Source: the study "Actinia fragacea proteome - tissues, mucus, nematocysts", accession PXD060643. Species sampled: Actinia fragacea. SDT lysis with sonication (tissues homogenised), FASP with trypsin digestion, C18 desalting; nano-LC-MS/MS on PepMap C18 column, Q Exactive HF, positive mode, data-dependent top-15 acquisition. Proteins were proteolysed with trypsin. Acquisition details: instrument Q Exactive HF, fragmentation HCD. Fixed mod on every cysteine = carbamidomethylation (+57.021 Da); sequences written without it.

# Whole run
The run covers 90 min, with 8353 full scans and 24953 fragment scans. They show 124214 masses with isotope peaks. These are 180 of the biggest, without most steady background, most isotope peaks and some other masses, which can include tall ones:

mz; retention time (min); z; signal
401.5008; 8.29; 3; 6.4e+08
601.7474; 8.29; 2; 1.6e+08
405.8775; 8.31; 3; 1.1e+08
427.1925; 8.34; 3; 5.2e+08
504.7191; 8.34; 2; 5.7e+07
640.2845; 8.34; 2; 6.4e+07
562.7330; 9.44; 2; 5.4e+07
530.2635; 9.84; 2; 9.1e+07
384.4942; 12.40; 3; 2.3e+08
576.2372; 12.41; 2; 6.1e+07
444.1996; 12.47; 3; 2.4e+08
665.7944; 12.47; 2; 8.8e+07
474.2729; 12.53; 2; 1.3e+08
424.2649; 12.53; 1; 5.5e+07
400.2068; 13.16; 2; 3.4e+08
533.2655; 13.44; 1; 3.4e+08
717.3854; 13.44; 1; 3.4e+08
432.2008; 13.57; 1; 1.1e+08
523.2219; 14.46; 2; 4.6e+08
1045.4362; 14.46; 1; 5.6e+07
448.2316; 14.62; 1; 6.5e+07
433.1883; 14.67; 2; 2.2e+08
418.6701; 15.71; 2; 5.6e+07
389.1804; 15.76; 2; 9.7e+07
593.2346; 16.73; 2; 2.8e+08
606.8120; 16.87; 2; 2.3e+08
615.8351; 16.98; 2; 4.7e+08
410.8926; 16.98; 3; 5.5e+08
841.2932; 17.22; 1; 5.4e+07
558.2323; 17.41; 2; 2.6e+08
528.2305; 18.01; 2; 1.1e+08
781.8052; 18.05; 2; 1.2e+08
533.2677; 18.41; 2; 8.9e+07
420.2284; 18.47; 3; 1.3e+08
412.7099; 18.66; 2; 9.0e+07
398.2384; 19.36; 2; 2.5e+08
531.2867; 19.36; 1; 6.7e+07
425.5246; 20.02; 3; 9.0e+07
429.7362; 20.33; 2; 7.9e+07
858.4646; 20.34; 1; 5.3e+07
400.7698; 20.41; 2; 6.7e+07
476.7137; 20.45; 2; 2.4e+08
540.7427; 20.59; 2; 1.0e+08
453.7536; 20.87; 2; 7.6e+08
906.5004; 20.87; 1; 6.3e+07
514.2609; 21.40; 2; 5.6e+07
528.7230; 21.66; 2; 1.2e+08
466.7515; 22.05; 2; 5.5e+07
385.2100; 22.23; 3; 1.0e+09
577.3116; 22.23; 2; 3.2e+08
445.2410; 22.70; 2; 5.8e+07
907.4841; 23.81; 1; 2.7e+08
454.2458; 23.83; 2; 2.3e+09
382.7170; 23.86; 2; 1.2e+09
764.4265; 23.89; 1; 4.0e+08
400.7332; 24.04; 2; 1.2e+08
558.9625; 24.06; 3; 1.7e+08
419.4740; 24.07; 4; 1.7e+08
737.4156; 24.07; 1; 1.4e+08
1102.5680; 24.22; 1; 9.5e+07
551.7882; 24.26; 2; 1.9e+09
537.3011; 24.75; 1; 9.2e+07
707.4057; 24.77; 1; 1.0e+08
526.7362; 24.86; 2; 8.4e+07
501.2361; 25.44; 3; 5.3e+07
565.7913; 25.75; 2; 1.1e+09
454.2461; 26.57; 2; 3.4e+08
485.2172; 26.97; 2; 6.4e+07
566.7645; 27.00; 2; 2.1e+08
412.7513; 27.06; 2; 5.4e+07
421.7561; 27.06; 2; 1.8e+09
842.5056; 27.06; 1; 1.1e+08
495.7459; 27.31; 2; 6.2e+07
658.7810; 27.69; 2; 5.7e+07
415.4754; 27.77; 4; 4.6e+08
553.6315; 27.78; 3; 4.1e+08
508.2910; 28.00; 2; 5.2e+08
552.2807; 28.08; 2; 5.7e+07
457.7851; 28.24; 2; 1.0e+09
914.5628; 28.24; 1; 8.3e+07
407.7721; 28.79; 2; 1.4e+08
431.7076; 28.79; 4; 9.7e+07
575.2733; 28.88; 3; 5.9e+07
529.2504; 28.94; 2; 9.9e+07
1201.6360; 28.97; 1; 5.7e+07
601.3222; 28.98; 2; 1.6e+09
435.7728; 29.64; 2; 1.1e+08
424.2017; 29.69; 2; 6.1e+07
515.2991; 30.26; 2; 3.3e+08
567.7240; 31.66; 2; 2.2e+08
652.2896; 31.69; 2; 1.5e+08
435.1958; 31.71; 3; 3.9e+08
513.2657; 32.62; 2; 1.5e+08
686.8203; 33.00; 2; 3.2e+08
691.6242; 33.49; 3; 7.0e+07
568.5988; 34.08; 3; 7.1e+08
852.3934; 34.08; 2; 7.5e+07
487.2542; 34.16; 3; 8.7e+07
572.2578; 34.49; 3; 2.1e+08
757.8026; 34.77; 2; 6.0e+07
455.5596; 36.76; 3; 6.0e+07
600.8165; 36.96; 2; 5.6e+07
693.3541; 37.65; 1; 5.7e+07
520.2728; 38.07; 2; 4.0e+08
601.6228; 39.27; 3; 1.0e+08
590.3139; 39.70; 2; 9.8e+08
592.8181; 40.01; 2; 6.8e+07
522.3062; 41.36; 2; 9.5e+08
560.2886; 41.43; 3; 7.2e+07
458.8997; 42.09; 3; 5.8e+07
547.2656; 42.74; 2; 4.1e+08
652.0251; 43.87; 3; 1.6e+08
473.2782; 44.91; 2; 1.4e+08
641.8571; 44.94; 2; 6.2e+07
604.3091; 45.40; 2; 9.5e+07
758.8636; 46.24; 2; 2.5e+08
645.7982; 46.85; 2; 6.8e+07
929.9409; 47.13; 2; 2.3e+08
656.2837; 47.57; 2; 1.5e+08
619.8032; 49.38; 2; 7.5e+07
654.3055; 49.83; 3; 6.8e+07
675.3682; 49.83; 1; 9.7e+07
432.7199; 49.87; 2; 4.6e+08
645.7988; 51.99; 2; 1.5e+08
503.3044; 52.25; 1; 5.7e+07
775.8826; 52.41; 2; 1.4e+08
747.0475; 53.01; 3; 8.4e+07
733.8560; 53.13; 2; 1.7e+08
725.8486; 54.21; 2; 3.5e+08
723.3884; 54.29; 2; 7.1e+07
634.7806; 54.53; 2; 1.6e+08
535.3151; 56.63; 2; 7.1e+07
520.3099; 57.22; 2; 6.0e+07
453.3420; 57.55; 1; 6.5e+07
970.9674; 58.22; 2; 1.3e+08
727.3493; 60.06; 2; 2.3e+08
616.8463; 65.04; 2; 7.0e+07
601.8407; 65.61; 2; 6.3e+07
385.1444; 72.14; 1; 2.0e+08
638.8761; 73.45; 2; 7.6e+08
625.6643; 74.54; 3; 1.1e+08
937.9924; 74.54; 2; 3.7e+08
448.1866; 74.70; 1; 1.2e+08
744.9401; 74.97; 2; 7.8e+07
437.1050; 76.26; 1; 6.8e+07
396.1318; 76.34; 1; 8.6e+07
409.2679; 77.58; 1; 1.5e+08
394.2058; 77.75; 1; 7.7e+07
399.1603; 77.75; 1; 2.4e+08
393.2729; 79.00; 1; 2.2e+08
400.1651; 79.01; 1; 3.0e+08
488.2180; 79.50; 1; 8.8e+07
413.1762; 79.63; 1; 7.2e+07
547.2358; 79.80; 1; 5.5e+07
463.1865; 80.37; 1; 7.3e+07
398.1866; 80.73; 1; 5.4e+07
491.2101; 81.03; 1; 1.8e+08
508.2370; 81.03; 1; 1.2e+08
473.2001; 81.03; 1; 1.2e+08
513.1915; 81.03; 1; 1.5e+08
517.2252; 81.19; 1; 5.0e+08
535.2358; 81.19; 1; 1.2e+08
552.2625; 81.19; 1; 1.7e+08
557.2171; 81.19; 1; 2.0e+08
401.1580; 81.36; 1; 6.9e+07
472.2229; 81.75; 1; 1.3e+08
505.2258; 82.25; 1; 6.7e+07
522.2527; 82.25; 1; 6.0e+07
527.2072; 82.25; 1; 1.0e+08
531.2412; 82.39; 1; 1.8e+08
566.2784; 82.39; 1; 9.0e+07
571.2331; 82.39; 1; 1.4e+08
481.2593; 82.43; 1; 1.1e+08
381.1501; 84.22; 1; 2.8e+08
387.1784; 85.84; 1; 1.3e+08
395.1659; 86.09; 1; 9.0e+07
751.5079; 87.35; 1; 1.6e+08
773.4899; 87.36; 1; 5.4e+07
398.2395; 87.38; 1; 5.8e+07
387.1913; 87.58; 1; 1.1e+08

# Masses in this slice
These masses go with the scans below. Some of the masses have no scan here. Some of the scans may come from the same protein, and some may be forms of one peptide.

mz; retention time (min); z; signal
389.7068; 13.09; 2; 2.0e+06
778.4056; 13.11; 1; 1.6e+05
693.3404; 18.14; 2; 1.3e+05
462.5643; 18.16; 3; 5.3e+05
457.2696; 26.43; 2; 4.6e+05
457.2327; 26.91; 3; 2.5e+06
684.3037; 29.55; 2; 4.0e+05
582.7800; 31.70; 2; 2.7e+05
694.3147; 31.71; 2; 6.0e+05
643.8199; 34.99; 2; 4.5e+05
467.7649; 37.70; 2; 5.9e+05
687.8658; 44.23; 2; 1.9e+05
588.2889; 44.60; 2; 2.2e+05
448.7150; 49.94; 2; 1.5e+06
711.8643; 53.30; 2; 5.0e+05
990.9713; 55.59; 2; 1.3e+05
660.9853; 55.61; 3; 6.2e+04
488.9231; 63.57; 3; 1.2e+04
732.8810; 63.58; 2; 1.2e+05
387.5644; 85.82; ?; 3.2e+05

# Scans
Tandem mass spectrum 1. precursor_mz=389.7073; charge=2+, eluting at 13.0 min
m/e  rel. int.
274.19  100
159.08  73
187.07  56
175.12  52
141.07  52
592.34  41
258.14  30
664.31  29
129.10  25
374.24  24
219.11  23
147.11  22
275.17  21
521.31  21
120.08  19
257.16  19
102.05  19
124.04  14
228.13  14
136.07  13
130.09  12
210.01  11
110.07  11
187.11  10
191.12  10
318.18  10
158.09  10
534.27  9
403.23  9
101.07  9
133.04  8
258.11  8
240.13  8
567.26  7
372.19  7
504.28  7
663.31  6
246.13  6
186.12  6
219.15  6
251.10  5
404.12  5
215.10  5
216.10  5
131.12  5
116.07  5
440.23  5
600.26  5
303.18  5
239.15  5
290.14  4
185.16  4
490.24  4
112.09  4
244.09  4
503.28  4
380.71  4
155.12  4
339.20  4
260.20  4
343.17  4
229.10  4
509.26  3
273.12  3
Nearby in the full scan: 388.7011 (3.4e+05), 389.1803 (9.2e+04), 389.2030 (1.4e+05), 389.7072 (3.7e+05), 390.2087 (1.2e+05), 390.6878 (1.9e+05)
Leading candidate: GEAFVQK [95%]
Source protein: Malate dehydrogenase (LOC116287870, A0A6P8H4G2, Actinia tenebrosa)
Assigned peaks: immonium Q = 101.07, immonium E = 102.05, immonium F = 120.08, y1-H2O = 129.10, y1-NH3 = 130.09, y1 = 147.11, a2 = 159.08, b2 = 187.07, y2-H2O = 257.16, b3 = 258.11, y2-NH3 = 258.14, y2 = 275.17, internal AFV = 318.18, y3 = 374.24, y4-NH3 = 504.28, y4 = 521.31, y5 = 592.34

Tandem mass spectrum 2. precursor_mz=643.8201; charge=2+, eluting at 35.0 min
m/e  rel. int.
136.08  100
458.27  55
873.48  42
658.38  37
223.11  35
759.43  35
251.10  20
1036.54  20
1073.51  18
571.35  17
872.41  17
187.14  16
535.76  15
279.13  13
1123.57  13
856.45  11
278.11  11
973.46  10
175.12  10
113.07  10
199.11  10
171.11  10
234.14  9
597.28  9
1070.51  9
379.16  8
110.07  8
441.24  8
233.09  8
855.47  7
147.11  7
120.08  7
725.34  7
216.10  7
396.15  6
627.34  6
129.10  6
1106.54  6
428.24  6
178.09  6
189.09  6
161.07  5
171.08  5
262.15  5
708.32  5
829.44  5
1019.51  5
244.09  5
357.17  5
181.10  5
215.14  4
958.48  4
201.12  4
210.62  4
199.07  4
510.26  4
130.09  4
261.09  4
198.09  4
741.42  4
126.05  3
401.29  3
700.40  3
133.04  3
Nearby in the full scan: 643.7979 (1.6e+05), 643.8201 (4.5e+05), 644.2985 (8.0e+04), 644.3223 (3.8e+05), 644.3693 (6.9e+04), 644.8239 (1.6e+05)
Leading candidate: YSYNTSLPVSR [99%]
Source protein: Proteasome subunit alpha type (LOC116300557, A0A6P8ICJ1, Actinia tenebrosa)
Assigned peaks: immonium Y = 136.08, internal TS-H2O = 171.08, y1 = 175.12, internal TS = 189.09, internal NT-H2O = 198.09, internal SL = 201.12, internal NT = 216.10, a2 = 223.11, b2-H2O = 233.09, b2 = 251.10, y2 = 262.15, internal YN = 278.11, internal YNT = 379.16, b3-H2O = 396.15, y8-H2O^2 = 428.24, y4-NH3 = 441.24, y4 = 458.27, y9-NH3^2 = 510.26, y5 = 571.35, y6 = 658.38, y7-H2O = 741.42, y7 = 759.43, y8-H2O = 855.47, y8-NH3 = 856.45, y8 = 873.48, y9-NH3 = 1019.51, y9 = 1036.54, y10-NH3 = 1106.54, y10 = 1123.57

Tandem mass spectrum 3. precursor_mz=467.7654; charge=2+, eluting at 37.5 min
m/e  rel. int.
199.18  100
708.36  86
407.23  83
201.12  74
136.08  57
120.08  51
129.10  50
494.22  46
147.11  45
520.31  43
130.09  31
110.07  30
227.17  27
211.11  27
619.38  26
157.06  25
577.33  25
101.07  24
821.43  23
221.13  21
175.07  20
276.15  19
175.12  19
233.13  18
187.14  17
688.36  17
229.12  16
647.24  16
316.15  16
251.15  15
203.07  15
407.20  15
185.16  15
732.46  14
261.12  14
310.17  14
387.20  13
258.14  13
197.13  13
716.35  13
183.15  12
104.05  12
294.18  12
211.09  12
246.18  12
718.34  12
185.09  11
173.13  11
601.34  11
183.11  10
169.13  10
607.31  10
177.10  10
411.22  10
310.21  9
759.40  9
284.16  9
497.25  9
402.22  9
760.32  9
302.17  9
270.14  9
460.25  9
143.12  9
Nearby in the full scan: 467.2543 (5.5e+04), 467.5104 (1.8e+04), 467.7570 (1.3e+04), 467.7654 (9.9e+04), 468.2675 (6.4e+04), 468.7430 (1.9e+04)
Leading candidate: LLTISMEK [99%]
Source protein: Nuclear migration protein nudC (LOC116291333, A0A6P8HF53, Actinia tenebrosa)
Assigned peaks: immonium M = 104.05, y1-H2O = 129.10, y1-NH3 = 130.09, y1 = 147.11, a2 = 199.18, b2 = 227.17, y2-H2O = 258.14, y2 = 276.15, internal TIS-H2O = 284.16, internal TIS = 302.17, b3-H2O = 310.21, y7-H2O^2 = 402.22, y3 = 407.20, y7^2 = 411.22, y4 = 494.22, y5 = 607.31, y6 = 708.36, y7 = 821.43

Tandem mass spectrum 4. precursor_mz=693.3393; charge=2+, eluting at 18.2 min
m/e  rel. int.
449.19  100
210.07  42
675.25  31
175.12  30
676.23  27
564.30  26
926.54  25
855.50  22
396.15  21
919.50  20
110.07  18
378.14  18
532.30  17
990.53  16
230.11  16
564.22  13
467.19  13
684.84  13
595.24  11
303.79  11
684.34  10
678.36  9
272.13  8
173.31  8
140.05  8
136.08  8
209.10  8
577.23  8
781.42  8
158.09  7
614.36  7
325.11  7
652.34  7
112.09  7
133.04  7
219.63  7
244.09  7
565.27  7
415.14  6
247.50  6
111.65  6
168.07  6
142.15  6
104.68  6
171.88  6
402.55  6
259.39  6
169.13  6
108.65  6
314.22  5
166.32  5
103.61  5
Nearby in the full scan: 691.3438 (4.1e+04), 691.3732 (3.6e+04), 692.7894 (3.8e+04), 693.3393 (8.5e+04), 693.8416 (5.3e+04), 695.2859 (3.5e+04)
Leading candidate: EEHAQIIVM[+15.9949]GSR [90%]
Source protein: Uncharacterized protein LOC116306811 (LOC116306811, A0A6P8J433, Actinia tenebrosa)
Assigned peaks: immonium H = 110.07, immonium R-NH3 = 112.09, y1-NH3 = 158.09, y1 = 175.12, b3-H2O = 378.14, b3 = 396.15, b4 = 467.19, y10-CH4SO^2 = 532.30, y10^2 = 564.30, y5 = 565.27, b5-H2O = 577.23, b5 = 595.24, y6-CH4SO = 614.36, y6 = 678.36, precursor-H2O^2 = 684.34, precursor-H2O^2 M+1 = 684.84, y8-CH4SO = 855.50, y8 = 919.50, y9-CH4SO = 926.54, y9 = 990.53

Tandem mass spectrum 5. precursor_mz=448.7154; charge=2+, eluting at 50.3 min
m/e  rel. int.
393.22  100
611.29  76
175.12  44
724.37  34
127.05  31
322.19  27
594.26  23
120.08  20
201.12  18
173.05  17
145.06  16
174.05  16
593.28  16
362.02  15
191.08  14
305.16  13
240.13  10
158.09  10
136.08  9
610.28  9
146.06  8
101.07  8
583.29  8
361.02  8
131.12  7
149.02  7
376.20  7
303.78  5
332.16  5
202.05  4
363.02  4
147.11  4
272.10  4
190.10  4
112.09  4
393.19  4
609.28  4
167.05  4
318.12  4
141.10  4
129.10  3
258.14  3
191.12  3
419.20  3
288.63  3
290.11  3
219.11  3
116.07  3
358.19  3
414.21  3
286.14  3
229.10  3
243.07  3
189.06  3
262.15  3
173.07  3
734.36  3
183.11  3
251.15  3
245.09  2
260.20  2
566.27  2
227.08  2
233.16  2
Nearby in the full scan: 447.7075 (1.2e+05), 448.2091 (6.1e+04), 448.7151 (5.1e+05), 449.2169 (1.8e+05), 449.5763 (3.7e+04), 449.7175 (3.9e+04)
Leading candidate: unknown

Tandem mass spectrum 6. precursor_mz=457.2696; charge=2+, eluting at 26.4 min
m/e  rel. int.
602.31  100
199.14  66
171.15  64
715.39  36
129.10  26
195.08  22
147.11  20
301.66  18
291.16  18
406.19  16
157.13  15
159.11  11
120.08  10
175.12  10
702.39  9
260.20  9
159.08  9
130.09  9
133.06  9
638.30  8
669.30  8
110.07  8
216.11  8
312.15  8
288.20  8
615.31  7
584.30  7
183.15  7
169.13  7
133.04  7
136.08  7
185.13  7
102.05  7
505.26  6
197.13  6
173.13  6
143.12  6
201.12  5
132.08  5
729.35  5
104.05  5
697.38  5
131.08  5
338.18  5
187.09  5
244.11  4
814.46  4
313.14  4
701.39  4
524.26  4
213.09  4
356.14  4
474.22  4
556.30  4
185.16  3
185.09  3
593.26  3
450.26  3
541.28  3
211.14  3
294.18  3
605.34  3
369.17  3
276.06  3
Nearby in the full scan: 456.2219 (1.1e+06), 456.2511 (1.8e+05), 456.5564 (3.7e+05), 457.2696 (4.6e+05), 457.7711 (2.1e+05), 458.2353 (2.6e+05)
Leading candidate: VVIPVDGSK [99%]
Source protein: Universal stress protein A-like protein (LOC116304091, A0A6P8IRU8, Actinia tenebrosa)
Assigned peaks: y1-H2O = 129.10, y1-NH3 = 130.09, y1 = 147.11, internal PV-CO = 169.13, a2 = 171.15, internal IP-CO = 183.15, internal PV = 197.13, b2 = 199.14, internal IP = 211.14, y3 = 291.16, y6^2 = 301.66, internal PVD = 312.15, internal PVDG = 369.17, y4 = 406.19, y5 = 505.26, y6-H2O = 584.30, y6 = 602.31, y7-H2O = 697.38, y7 = 715.39, y8 = 814.46

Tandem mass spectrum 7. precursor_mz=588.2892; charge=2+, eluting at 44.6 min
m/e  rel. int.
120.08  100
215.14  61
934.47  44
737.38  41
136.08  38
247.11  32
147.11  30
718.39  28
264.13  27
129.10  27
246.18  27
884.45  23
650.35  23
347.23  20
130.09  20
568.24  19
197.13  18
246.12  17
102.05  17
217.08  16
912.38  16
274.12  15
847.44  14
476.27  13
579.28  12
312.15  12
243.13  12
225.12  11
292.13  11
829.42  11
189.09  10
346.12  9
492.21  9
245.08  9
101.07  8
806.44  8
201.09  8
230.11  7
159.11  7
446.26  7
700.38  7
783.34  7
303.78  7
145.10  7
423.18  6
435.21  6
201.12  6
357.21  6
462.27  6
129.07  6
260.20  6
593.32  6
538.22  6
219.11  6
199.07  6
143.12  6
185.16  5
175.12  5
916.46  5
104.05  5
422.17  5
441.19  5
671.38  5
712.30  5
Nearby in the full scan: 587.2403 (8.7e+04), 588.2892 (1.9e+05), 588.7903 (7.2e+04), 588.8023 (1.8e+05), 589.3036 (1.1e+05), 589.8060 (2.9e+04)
Leading candidate: QYFSGFAEVK [99%]
Source protein: Heterogeneous nuclear ribonucleoproteins A2/B1-like (LOC116286583, A0A6P8H0W0, Actinia tenebrosa)
Assigned peaks: a1 = 101.07, immonium E = 102.05, immonium F = 120.08, y1-H2O = 129.10, y1-NH3 = 130.09, immonium Y = 136.08, y1 = 147.11, internal AE = 201.09, internal FA = 219.11, y2 = 246.18, a2 = 264.13, b2-H2O = 274.12, b2 = 292.13, y3-H2O = 357.21, b3-NH3 = 422.17, y4 = 446.26, precursor-H2O^2 = 579.28, y5 = 593.32, y6 = 650.35, b6-H2O = 712.30, y7 = 737.38, b7-H2O = 783.34, y8 = 884.45, b8-H2O = 912.38

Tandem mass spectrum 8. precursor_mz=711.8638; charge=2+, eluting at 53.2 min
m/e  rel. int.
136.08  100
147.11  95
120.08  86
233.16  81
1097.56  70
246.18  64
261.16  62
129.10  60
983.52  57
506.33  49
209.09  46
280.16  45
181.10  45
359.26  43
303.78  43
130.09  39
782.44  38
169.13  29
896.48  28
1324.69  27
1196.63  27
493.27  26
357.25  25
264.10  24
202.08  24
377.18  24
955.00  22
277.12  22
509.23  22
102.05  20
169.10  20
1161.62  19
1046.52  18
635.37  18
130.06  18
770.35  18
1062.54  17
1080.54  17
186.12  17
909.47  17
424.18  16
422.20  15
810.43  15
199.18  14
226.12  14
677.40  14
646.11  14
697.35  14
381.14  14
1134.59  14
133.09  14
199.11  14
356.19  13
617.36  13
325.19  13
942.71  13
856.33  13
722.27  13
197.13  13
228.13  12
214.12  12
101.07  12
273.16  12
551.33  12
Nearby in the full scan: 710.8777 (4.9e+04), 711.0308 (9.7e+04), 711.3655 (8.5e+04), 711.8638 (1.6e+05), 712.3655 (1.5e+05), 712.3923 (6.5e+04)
Leading candidate: none found

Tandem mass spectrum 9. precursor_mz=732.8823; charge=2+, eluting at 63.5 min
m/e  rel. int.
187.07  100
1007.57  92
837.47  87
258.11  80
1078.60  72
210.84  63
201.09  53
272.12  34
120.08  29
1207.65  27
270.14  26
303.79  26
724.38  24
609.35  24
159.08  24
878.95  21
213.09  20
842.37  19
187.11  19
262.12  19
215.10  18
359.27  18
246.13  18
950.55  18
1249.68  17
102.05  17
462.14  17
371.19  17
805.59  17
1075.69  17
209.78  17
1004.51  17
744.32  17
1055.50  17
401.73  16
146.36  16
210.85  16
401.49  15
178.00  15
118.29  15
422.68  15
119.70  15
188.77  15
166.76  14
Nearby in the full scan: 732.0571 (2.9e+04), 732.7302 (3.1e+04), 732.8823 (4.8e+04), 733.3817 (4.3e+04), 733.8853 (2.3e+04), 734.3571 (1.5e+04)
Leading candidate: DAAEAGILDSYLVK [99%]
Source protein: T-complex protein 1 subunit theta (LOC116290694, A0A6P8HB09, Actinia tenebrosa)
Assigned peaks: immonium E = 102.05, a2 = 159.08, b2 = 187.07, internal AE = 201.09, b3 = 258.11, internal AAE = 272.12, y3 = 359.27, internal EAGI = 371.19, y5 = 609.35, y6 = 724.38, y7 = 837.47, y8 = 950.55, y9 = 1007.57, y10 = 1078.60, y11 = 1207.65

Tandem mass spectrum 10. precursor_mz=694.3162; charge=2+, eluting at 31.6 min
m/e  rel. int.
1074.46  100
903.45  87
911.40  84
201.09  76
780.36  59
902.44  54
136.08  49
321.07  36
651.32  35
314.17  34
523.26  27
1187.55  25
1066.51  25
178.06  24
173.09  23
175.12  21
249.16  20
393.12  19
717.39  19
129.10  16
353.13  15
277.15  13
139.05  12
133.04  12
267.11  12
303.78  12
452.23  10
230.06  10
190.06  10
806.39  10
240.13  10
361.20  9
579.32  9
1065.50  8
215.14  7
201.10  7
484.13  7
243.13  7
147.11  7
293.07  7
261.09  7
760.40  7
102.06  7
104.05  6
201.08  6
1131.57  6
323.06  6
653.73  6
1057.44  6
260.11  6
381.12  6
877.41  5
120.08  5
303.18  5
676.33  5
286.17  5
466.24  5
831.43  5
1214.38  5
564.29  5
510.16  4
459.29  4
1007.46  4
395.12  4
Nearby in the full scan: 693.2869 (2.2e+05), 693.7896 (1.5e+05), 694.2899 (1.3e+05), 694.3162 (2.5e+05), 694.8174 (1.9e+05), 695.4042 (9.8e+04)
Leading candidate: AEIFM[+15.9949]EQGYQR [99%]
Source protein: CD109 antigen (LOC116299474, A0A6P8I7L3, Actinia tenebrosa)
Assigned peaks: immonium E = 102.06, immonium M = 104.05, immonium F = 120.08, immonium Y = 136.08, a2 = 173.09, y1 = 175.12, b2 = 201.09, internal EI-CO = 215.14, internal EI = 243.13, a3 = 286.17, y2 = 303.18, b3 = 314.17, y3 = 466.24, y4 = 523.26, y5 = 651.32, y6 = 780.36, y8-NH3 = 1057.44, y8 = 1074.46, y9 = 1187.55

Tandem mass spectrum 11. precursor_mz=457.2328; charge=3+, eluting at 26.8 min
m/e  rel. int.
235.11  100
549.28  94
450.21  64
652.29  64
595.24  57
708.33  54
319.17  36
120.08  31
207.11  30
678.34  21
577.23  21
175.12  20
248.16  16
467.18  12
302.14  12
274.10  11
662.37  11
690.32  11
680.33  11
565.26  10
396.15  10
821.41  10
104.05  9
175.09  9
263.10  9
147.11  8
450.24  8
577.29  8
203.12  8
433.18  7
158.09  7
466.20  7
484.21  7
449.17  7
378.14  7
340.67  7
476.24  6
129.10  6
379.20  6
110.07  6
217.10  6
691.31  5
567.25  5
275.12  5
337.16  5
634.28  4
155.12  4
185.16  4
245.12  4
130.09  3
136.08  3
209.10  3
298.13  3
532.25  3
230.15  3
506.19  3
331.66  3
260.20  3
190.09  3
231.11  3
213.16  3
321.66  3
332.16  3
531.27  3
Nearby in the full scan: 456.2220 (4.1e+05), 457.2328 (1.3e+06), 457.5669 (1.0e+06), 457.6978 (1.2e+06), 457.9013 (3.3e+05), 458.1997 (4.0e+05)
Relative to scan 4, the neutral mass is about 15.99 Da lighter. The peaks in common include scan 4's b3, b4, b5 and y1. Moved by the same mass: that scan's y5 to 549.28, y6 to 662.37.
Leading candidate: EEHAQIIVMGSR [99%]
Source protein: Uncharacterized protein LOC116306811 (LOC116306811, A0A6P8J433, Actinia tenebrosa)
Assigned peaks: immonium M = 104.05, immonium H = 110.07, y1-NH3 = 158.09, y1 = 175.12, internal IV-CO = 185.16, internal VM-CO = 203.12, internal HA = 209.10, internal IV = 213.16, y4-NH3^2 = 217.10, internal VM = 231.11, y2-NH3 = 245.12, b5^2 = 298.13, y3-NH3 = 302.14, y3 = 319.17, internal HAQ = 337.16, b3-H2O = 378.14, b3 = 396.15, y4-NH3 = 433.18, b4-H2O = 449.17, y4 = 450.21, internal EHAQ = 466.20, b4 = 467.18, y5-H2O = 531.27, y5-NH3 = 532.25, y5 = 549.28, a5 = 567.25, b5-H2O = 577.23, b5 = 595.24, y6 = 662.37, a6 = 680.33, b6-H2O = 690.32, b6 = 708.33, b7 = 821.41

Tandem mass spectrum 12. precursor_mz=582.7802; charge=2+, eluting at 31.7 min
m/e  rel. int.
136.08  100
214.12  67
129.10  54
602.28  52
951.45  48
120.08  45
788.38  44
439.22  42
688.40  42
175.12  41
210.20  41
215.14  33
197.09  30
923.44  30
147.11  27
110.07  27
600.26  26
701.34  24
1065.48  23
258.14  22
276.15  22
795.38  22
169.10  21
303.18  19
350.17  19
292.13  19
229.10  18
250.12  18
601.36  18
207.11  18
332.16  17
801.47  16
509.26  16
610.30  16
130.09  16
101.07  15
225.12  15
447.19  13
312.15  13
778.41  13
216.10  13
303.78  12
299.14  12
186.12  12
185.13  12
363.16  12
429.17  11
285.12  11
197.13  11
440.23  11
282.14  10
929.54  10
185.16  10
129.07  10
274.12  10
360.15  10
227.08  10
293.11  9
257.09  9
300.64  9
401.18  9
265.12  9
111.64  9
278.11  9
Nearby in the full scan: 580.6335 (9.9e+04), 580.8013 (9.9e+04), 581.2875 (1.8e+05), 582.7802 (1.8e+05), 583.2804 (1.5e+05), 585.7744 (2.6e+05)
Leading candidate: VNYSVYYEK [99%]
Source protein: Probable caffeoyl-CoA O-methyltransferase 1 (LOC116287643, A0A6P8H3R2, Actinia tenebrosa)
Assigned peaks: y1-H2O = 129.10, y1-NH3 = 130.09, immonium Y = 136.08, y1 = 147.11, a2 = 186.12, b2-NH3 = 197.09, b2 = 214.12, y2-H2O = 258.14, y2 = 276.15, internal YSV-H2O = 332.16, internal YSV = 350.17, b3-NH3 = 360.15, y3 = 439.22, b4-NH3 = 447.19, y4 = 602.28, y5 = 701.34, y6 = 788.38, y7 = 951.45, y8 = 1065.48

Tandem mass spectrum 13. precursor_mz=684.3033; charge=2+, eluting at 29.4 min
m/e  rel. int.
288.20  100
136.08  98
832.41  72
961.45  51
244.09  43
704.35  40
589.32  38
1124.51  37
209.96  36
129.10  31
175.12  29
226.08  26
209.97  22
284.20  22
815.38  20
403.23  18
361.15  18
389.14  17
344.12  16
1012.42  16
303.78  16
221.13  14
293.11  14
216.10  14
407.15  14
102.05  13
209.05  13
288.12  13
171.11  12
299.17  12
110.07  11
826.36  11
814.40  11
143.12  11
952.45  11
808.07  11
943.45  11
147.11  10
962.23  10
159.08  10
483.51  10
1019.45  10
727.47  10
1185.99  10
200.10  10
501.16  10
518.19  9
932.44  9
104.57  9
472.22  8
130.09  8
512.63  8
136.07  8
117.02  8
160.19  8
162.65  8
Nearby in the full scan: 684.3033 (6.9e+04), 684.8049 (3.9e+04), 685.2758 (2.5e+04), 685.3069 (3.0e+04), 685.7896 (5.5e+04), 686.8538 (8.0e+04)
Leading candidate: ENYEQDSVDIR [99%]
Source protein: CD109 antigen (LOC116299474, A0A6P8I7L3, Actinia tenebrosa)
Assigned peaks: a1 = 102.05, immonium Y = 136.08, y1 = 175.12, a2 = 216.10, b2-H2O = 226.08, b2 = 244.09, y2 = 288.20, internal YE = 293.11, b3-H2O = 389.14, y3 = 403.23, b3 = 407.15, b4-H2O = 518.19, y5 = 589.32, y6 = 704.35, y7-H2O = 814.40, y7-NH3 = 815.38, y7 = 832.41, y8-H2O = 943.45, y8 = 961.45, y9 = 1124.51

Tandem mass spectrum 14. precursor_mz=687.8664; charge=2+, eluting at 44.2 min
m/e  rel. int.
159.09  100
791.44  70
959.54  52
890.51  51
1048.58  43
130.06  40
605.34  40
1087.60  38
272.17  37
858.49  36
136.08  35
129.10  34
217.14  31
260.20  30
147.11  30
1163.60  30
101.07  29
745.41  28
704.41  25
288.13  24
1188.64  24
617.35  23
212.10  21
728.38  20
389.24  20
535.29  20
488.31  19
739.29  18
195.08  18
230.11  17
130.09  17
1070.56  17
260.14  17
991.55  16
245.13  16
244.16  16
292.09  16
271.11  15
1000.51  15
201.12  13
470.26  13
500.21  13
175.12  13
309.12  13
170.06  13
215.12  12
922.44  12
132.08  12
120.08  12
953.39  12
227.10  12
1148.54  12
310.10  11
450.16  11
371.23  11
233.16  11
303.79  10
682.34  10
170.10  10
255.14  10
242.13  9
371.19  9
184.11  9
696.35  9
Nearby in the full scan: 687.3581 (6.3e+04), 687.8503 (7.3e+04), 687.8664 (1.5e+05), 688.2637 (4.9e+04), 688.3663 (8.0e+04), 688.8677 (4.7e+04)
Leading candidate: WTQTLQEVEIK [99%]
Source protein: Nuclear migration protein nudC (LOC116291333, A0A6P8HF53, Actinia tenebrosa)
Assigned peaks: immonium Q = 101.07, y1-H2O = 129.10, y1-NH3 = 130.09, y1 = 147.11, immonium W = 159.09, a2 = 260.14, y2 = 260.20, b2 = 288.13, internal LQE = 371.19, y3-H2O = 371.23, y3 = 389.24, internal LQEV = 470.26, y4 = 488.31, b4-NH3 = 500.21, y9-H2O^2 = 535.29, y5 = 617.35, y6-NH3 = 728.38, y6 = 745.41, y7 = 858.49, y8 = 959.54, y9-NH3 = 1070.56, y9 = 1087.60, y10 = 1188.64
Probably co-isolated: NPDGTVSVSFVPR/2 at m/z 687.85, with y1 = 175.12, b2 = 212.10, y2 = 272.17, y5 = 605.34, y6 = 704.41, y7 = 791.44, y8 = 890.51, y9 = 991.55, y10 = 1048.58, y11 = 1163.60

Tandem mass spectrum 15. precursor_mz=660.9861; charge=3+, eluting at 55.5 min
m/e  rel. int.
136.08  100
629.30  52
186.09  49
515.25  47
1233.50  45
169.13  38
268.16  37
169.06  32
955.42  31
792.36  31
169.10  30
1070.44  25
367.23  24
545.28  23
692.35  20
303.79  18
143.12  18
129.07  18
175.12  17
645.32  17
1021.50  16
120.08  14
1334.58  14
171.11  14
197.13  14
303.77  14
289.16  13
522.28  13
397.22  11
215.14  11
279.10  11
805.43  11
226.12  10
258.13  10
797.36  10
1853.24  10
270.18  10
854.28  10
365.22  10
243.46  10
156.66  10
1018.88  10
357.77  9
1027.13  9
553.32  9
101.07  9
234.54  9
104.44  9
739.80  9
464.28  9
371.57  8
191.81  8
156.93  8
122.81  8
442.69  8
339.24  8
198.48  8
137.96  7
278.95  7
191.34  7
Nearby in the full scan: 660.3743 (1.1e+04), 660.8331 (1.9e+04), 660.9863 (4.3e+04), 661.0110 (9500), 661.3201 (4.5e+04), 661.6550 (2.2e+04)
Leading candidate: GQPVPAVVYDYYNPENR [99%]
Source protein: CD109 antigen (LOC116299474, A0A6P8I7L3, Actinia tenebrosa)
Assigned peaks: immonium Q = 101.07, immonium Y = 136.08, internal AV-CO = 143.12, b2-NH3 = 169.06, internal PA = 169.10, internal PV-CO = 169.13, internal AV = 171.11, y1 = 175.12, b2 = 186.09, internal PV = 197.13, internal QP = 226.12, y4^2 = 258.13, internal VPA = 268.16, internal AVV = 270.18, internal YD = 279.10, y2 = 289.16, internal PVPA = 365.22, internal VPAV = 367.23, internal PVPAV = 464.28, y4 = 515.25, y5 = 629.30, internal PAVVYD = 645.32, y6 = 792.36, y7 = 955.42, y8 = 1070.44, y9 = 1233.50

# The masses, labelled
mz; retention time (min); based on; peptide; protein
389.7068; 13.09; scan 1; GEAFVQK; Malate dehydrogenase (A0A6P8H4G2)
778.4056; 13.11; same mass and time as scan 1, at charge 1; GEAFVQK; Malate dehydrogenase (A0A6P8H4G2)
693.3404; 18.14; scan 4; EEHAQIIVM[+15.9949]GSR; Uncharacterized protein LOC116306811 (A0A6P8J433)
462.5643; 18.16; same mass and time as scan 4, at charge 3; EEHAQIIVM[+15.9949]GSR; Uncharacterized protein LOC116306811 (A0A6P8J433)
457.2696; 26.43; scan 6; VVIPVDGSK; Universal stress protein A-like protein (A0A6P8IRU8)
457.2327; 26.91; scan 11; EEHAQIIVMGSR; Uncharacterized protein LOC116306811 (A0A6P8J433)
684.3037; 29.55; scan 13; ENYEQDSVDIR; CD109 antigen (A0A6P8I7L3)
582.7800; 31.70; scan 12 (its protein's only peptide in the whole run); VNYSVYYEK; Probable caffeoyl-CoA O-methyltransferase 1 (A0A6P8H3R2) (rests on one peptide)
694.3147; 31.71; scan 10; AEIFM[+15.9949]EQGYQR; CD109 antigen (A0A6P8I7L3)
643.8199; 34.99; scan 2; YSYNTSLPVSR; Proteasome subunit alpha type (A0A6P8ICJ1)
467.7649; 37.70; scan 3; LLTISMEK; Nuclear migration protein nudC (A0A6P8HF53)
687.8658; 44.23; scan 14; WTQTLQEVEIK; Nuclear migration protein nudC (A0A6P8HF53)
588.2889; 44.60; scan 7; QYFSGFAEVK; Heterogeneous nuclear ribonucleoproteins A2/B1-like (A0A6P8H0W0)
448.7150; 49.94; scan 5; no label; -
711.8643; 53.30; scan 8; no label; -
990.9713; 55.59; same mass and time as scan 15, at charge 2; GQPVPAVVYDYYNPENR; CD109 antigen (A0A6P8I7L3)
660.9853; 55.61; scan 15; GQPVPAVVYDYYNPENR; CD109 antigen (A0A6P8I7L3)
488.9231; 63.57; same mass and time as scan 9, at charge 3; DAAEAGILDSYLVK; T-complex protein 1 subunit theta (A0A6P8HB09)
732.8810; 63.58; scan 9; DAAEAGILDSYLVK; T-complex protein 1 subunit theta (A0A6P8HB09)
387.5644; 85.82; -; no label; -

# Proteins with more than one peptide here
- Scans 3 and 14: 2 peptides of Nuclear migration protein nudC (LOC116291333, A0A6P8HF53, Actinia tenebrosa). These scans cover residues 166-176 and 231-238 of its 322 residues.
- Scans 10, 13 and 15: 3 peptides of CD109 antigen (LOC116299474, A0A6P8I7L3, Actinia tenebrosa). These scans cover residues 822-832, 978-988 and 1406-1422 of its 1492 residues.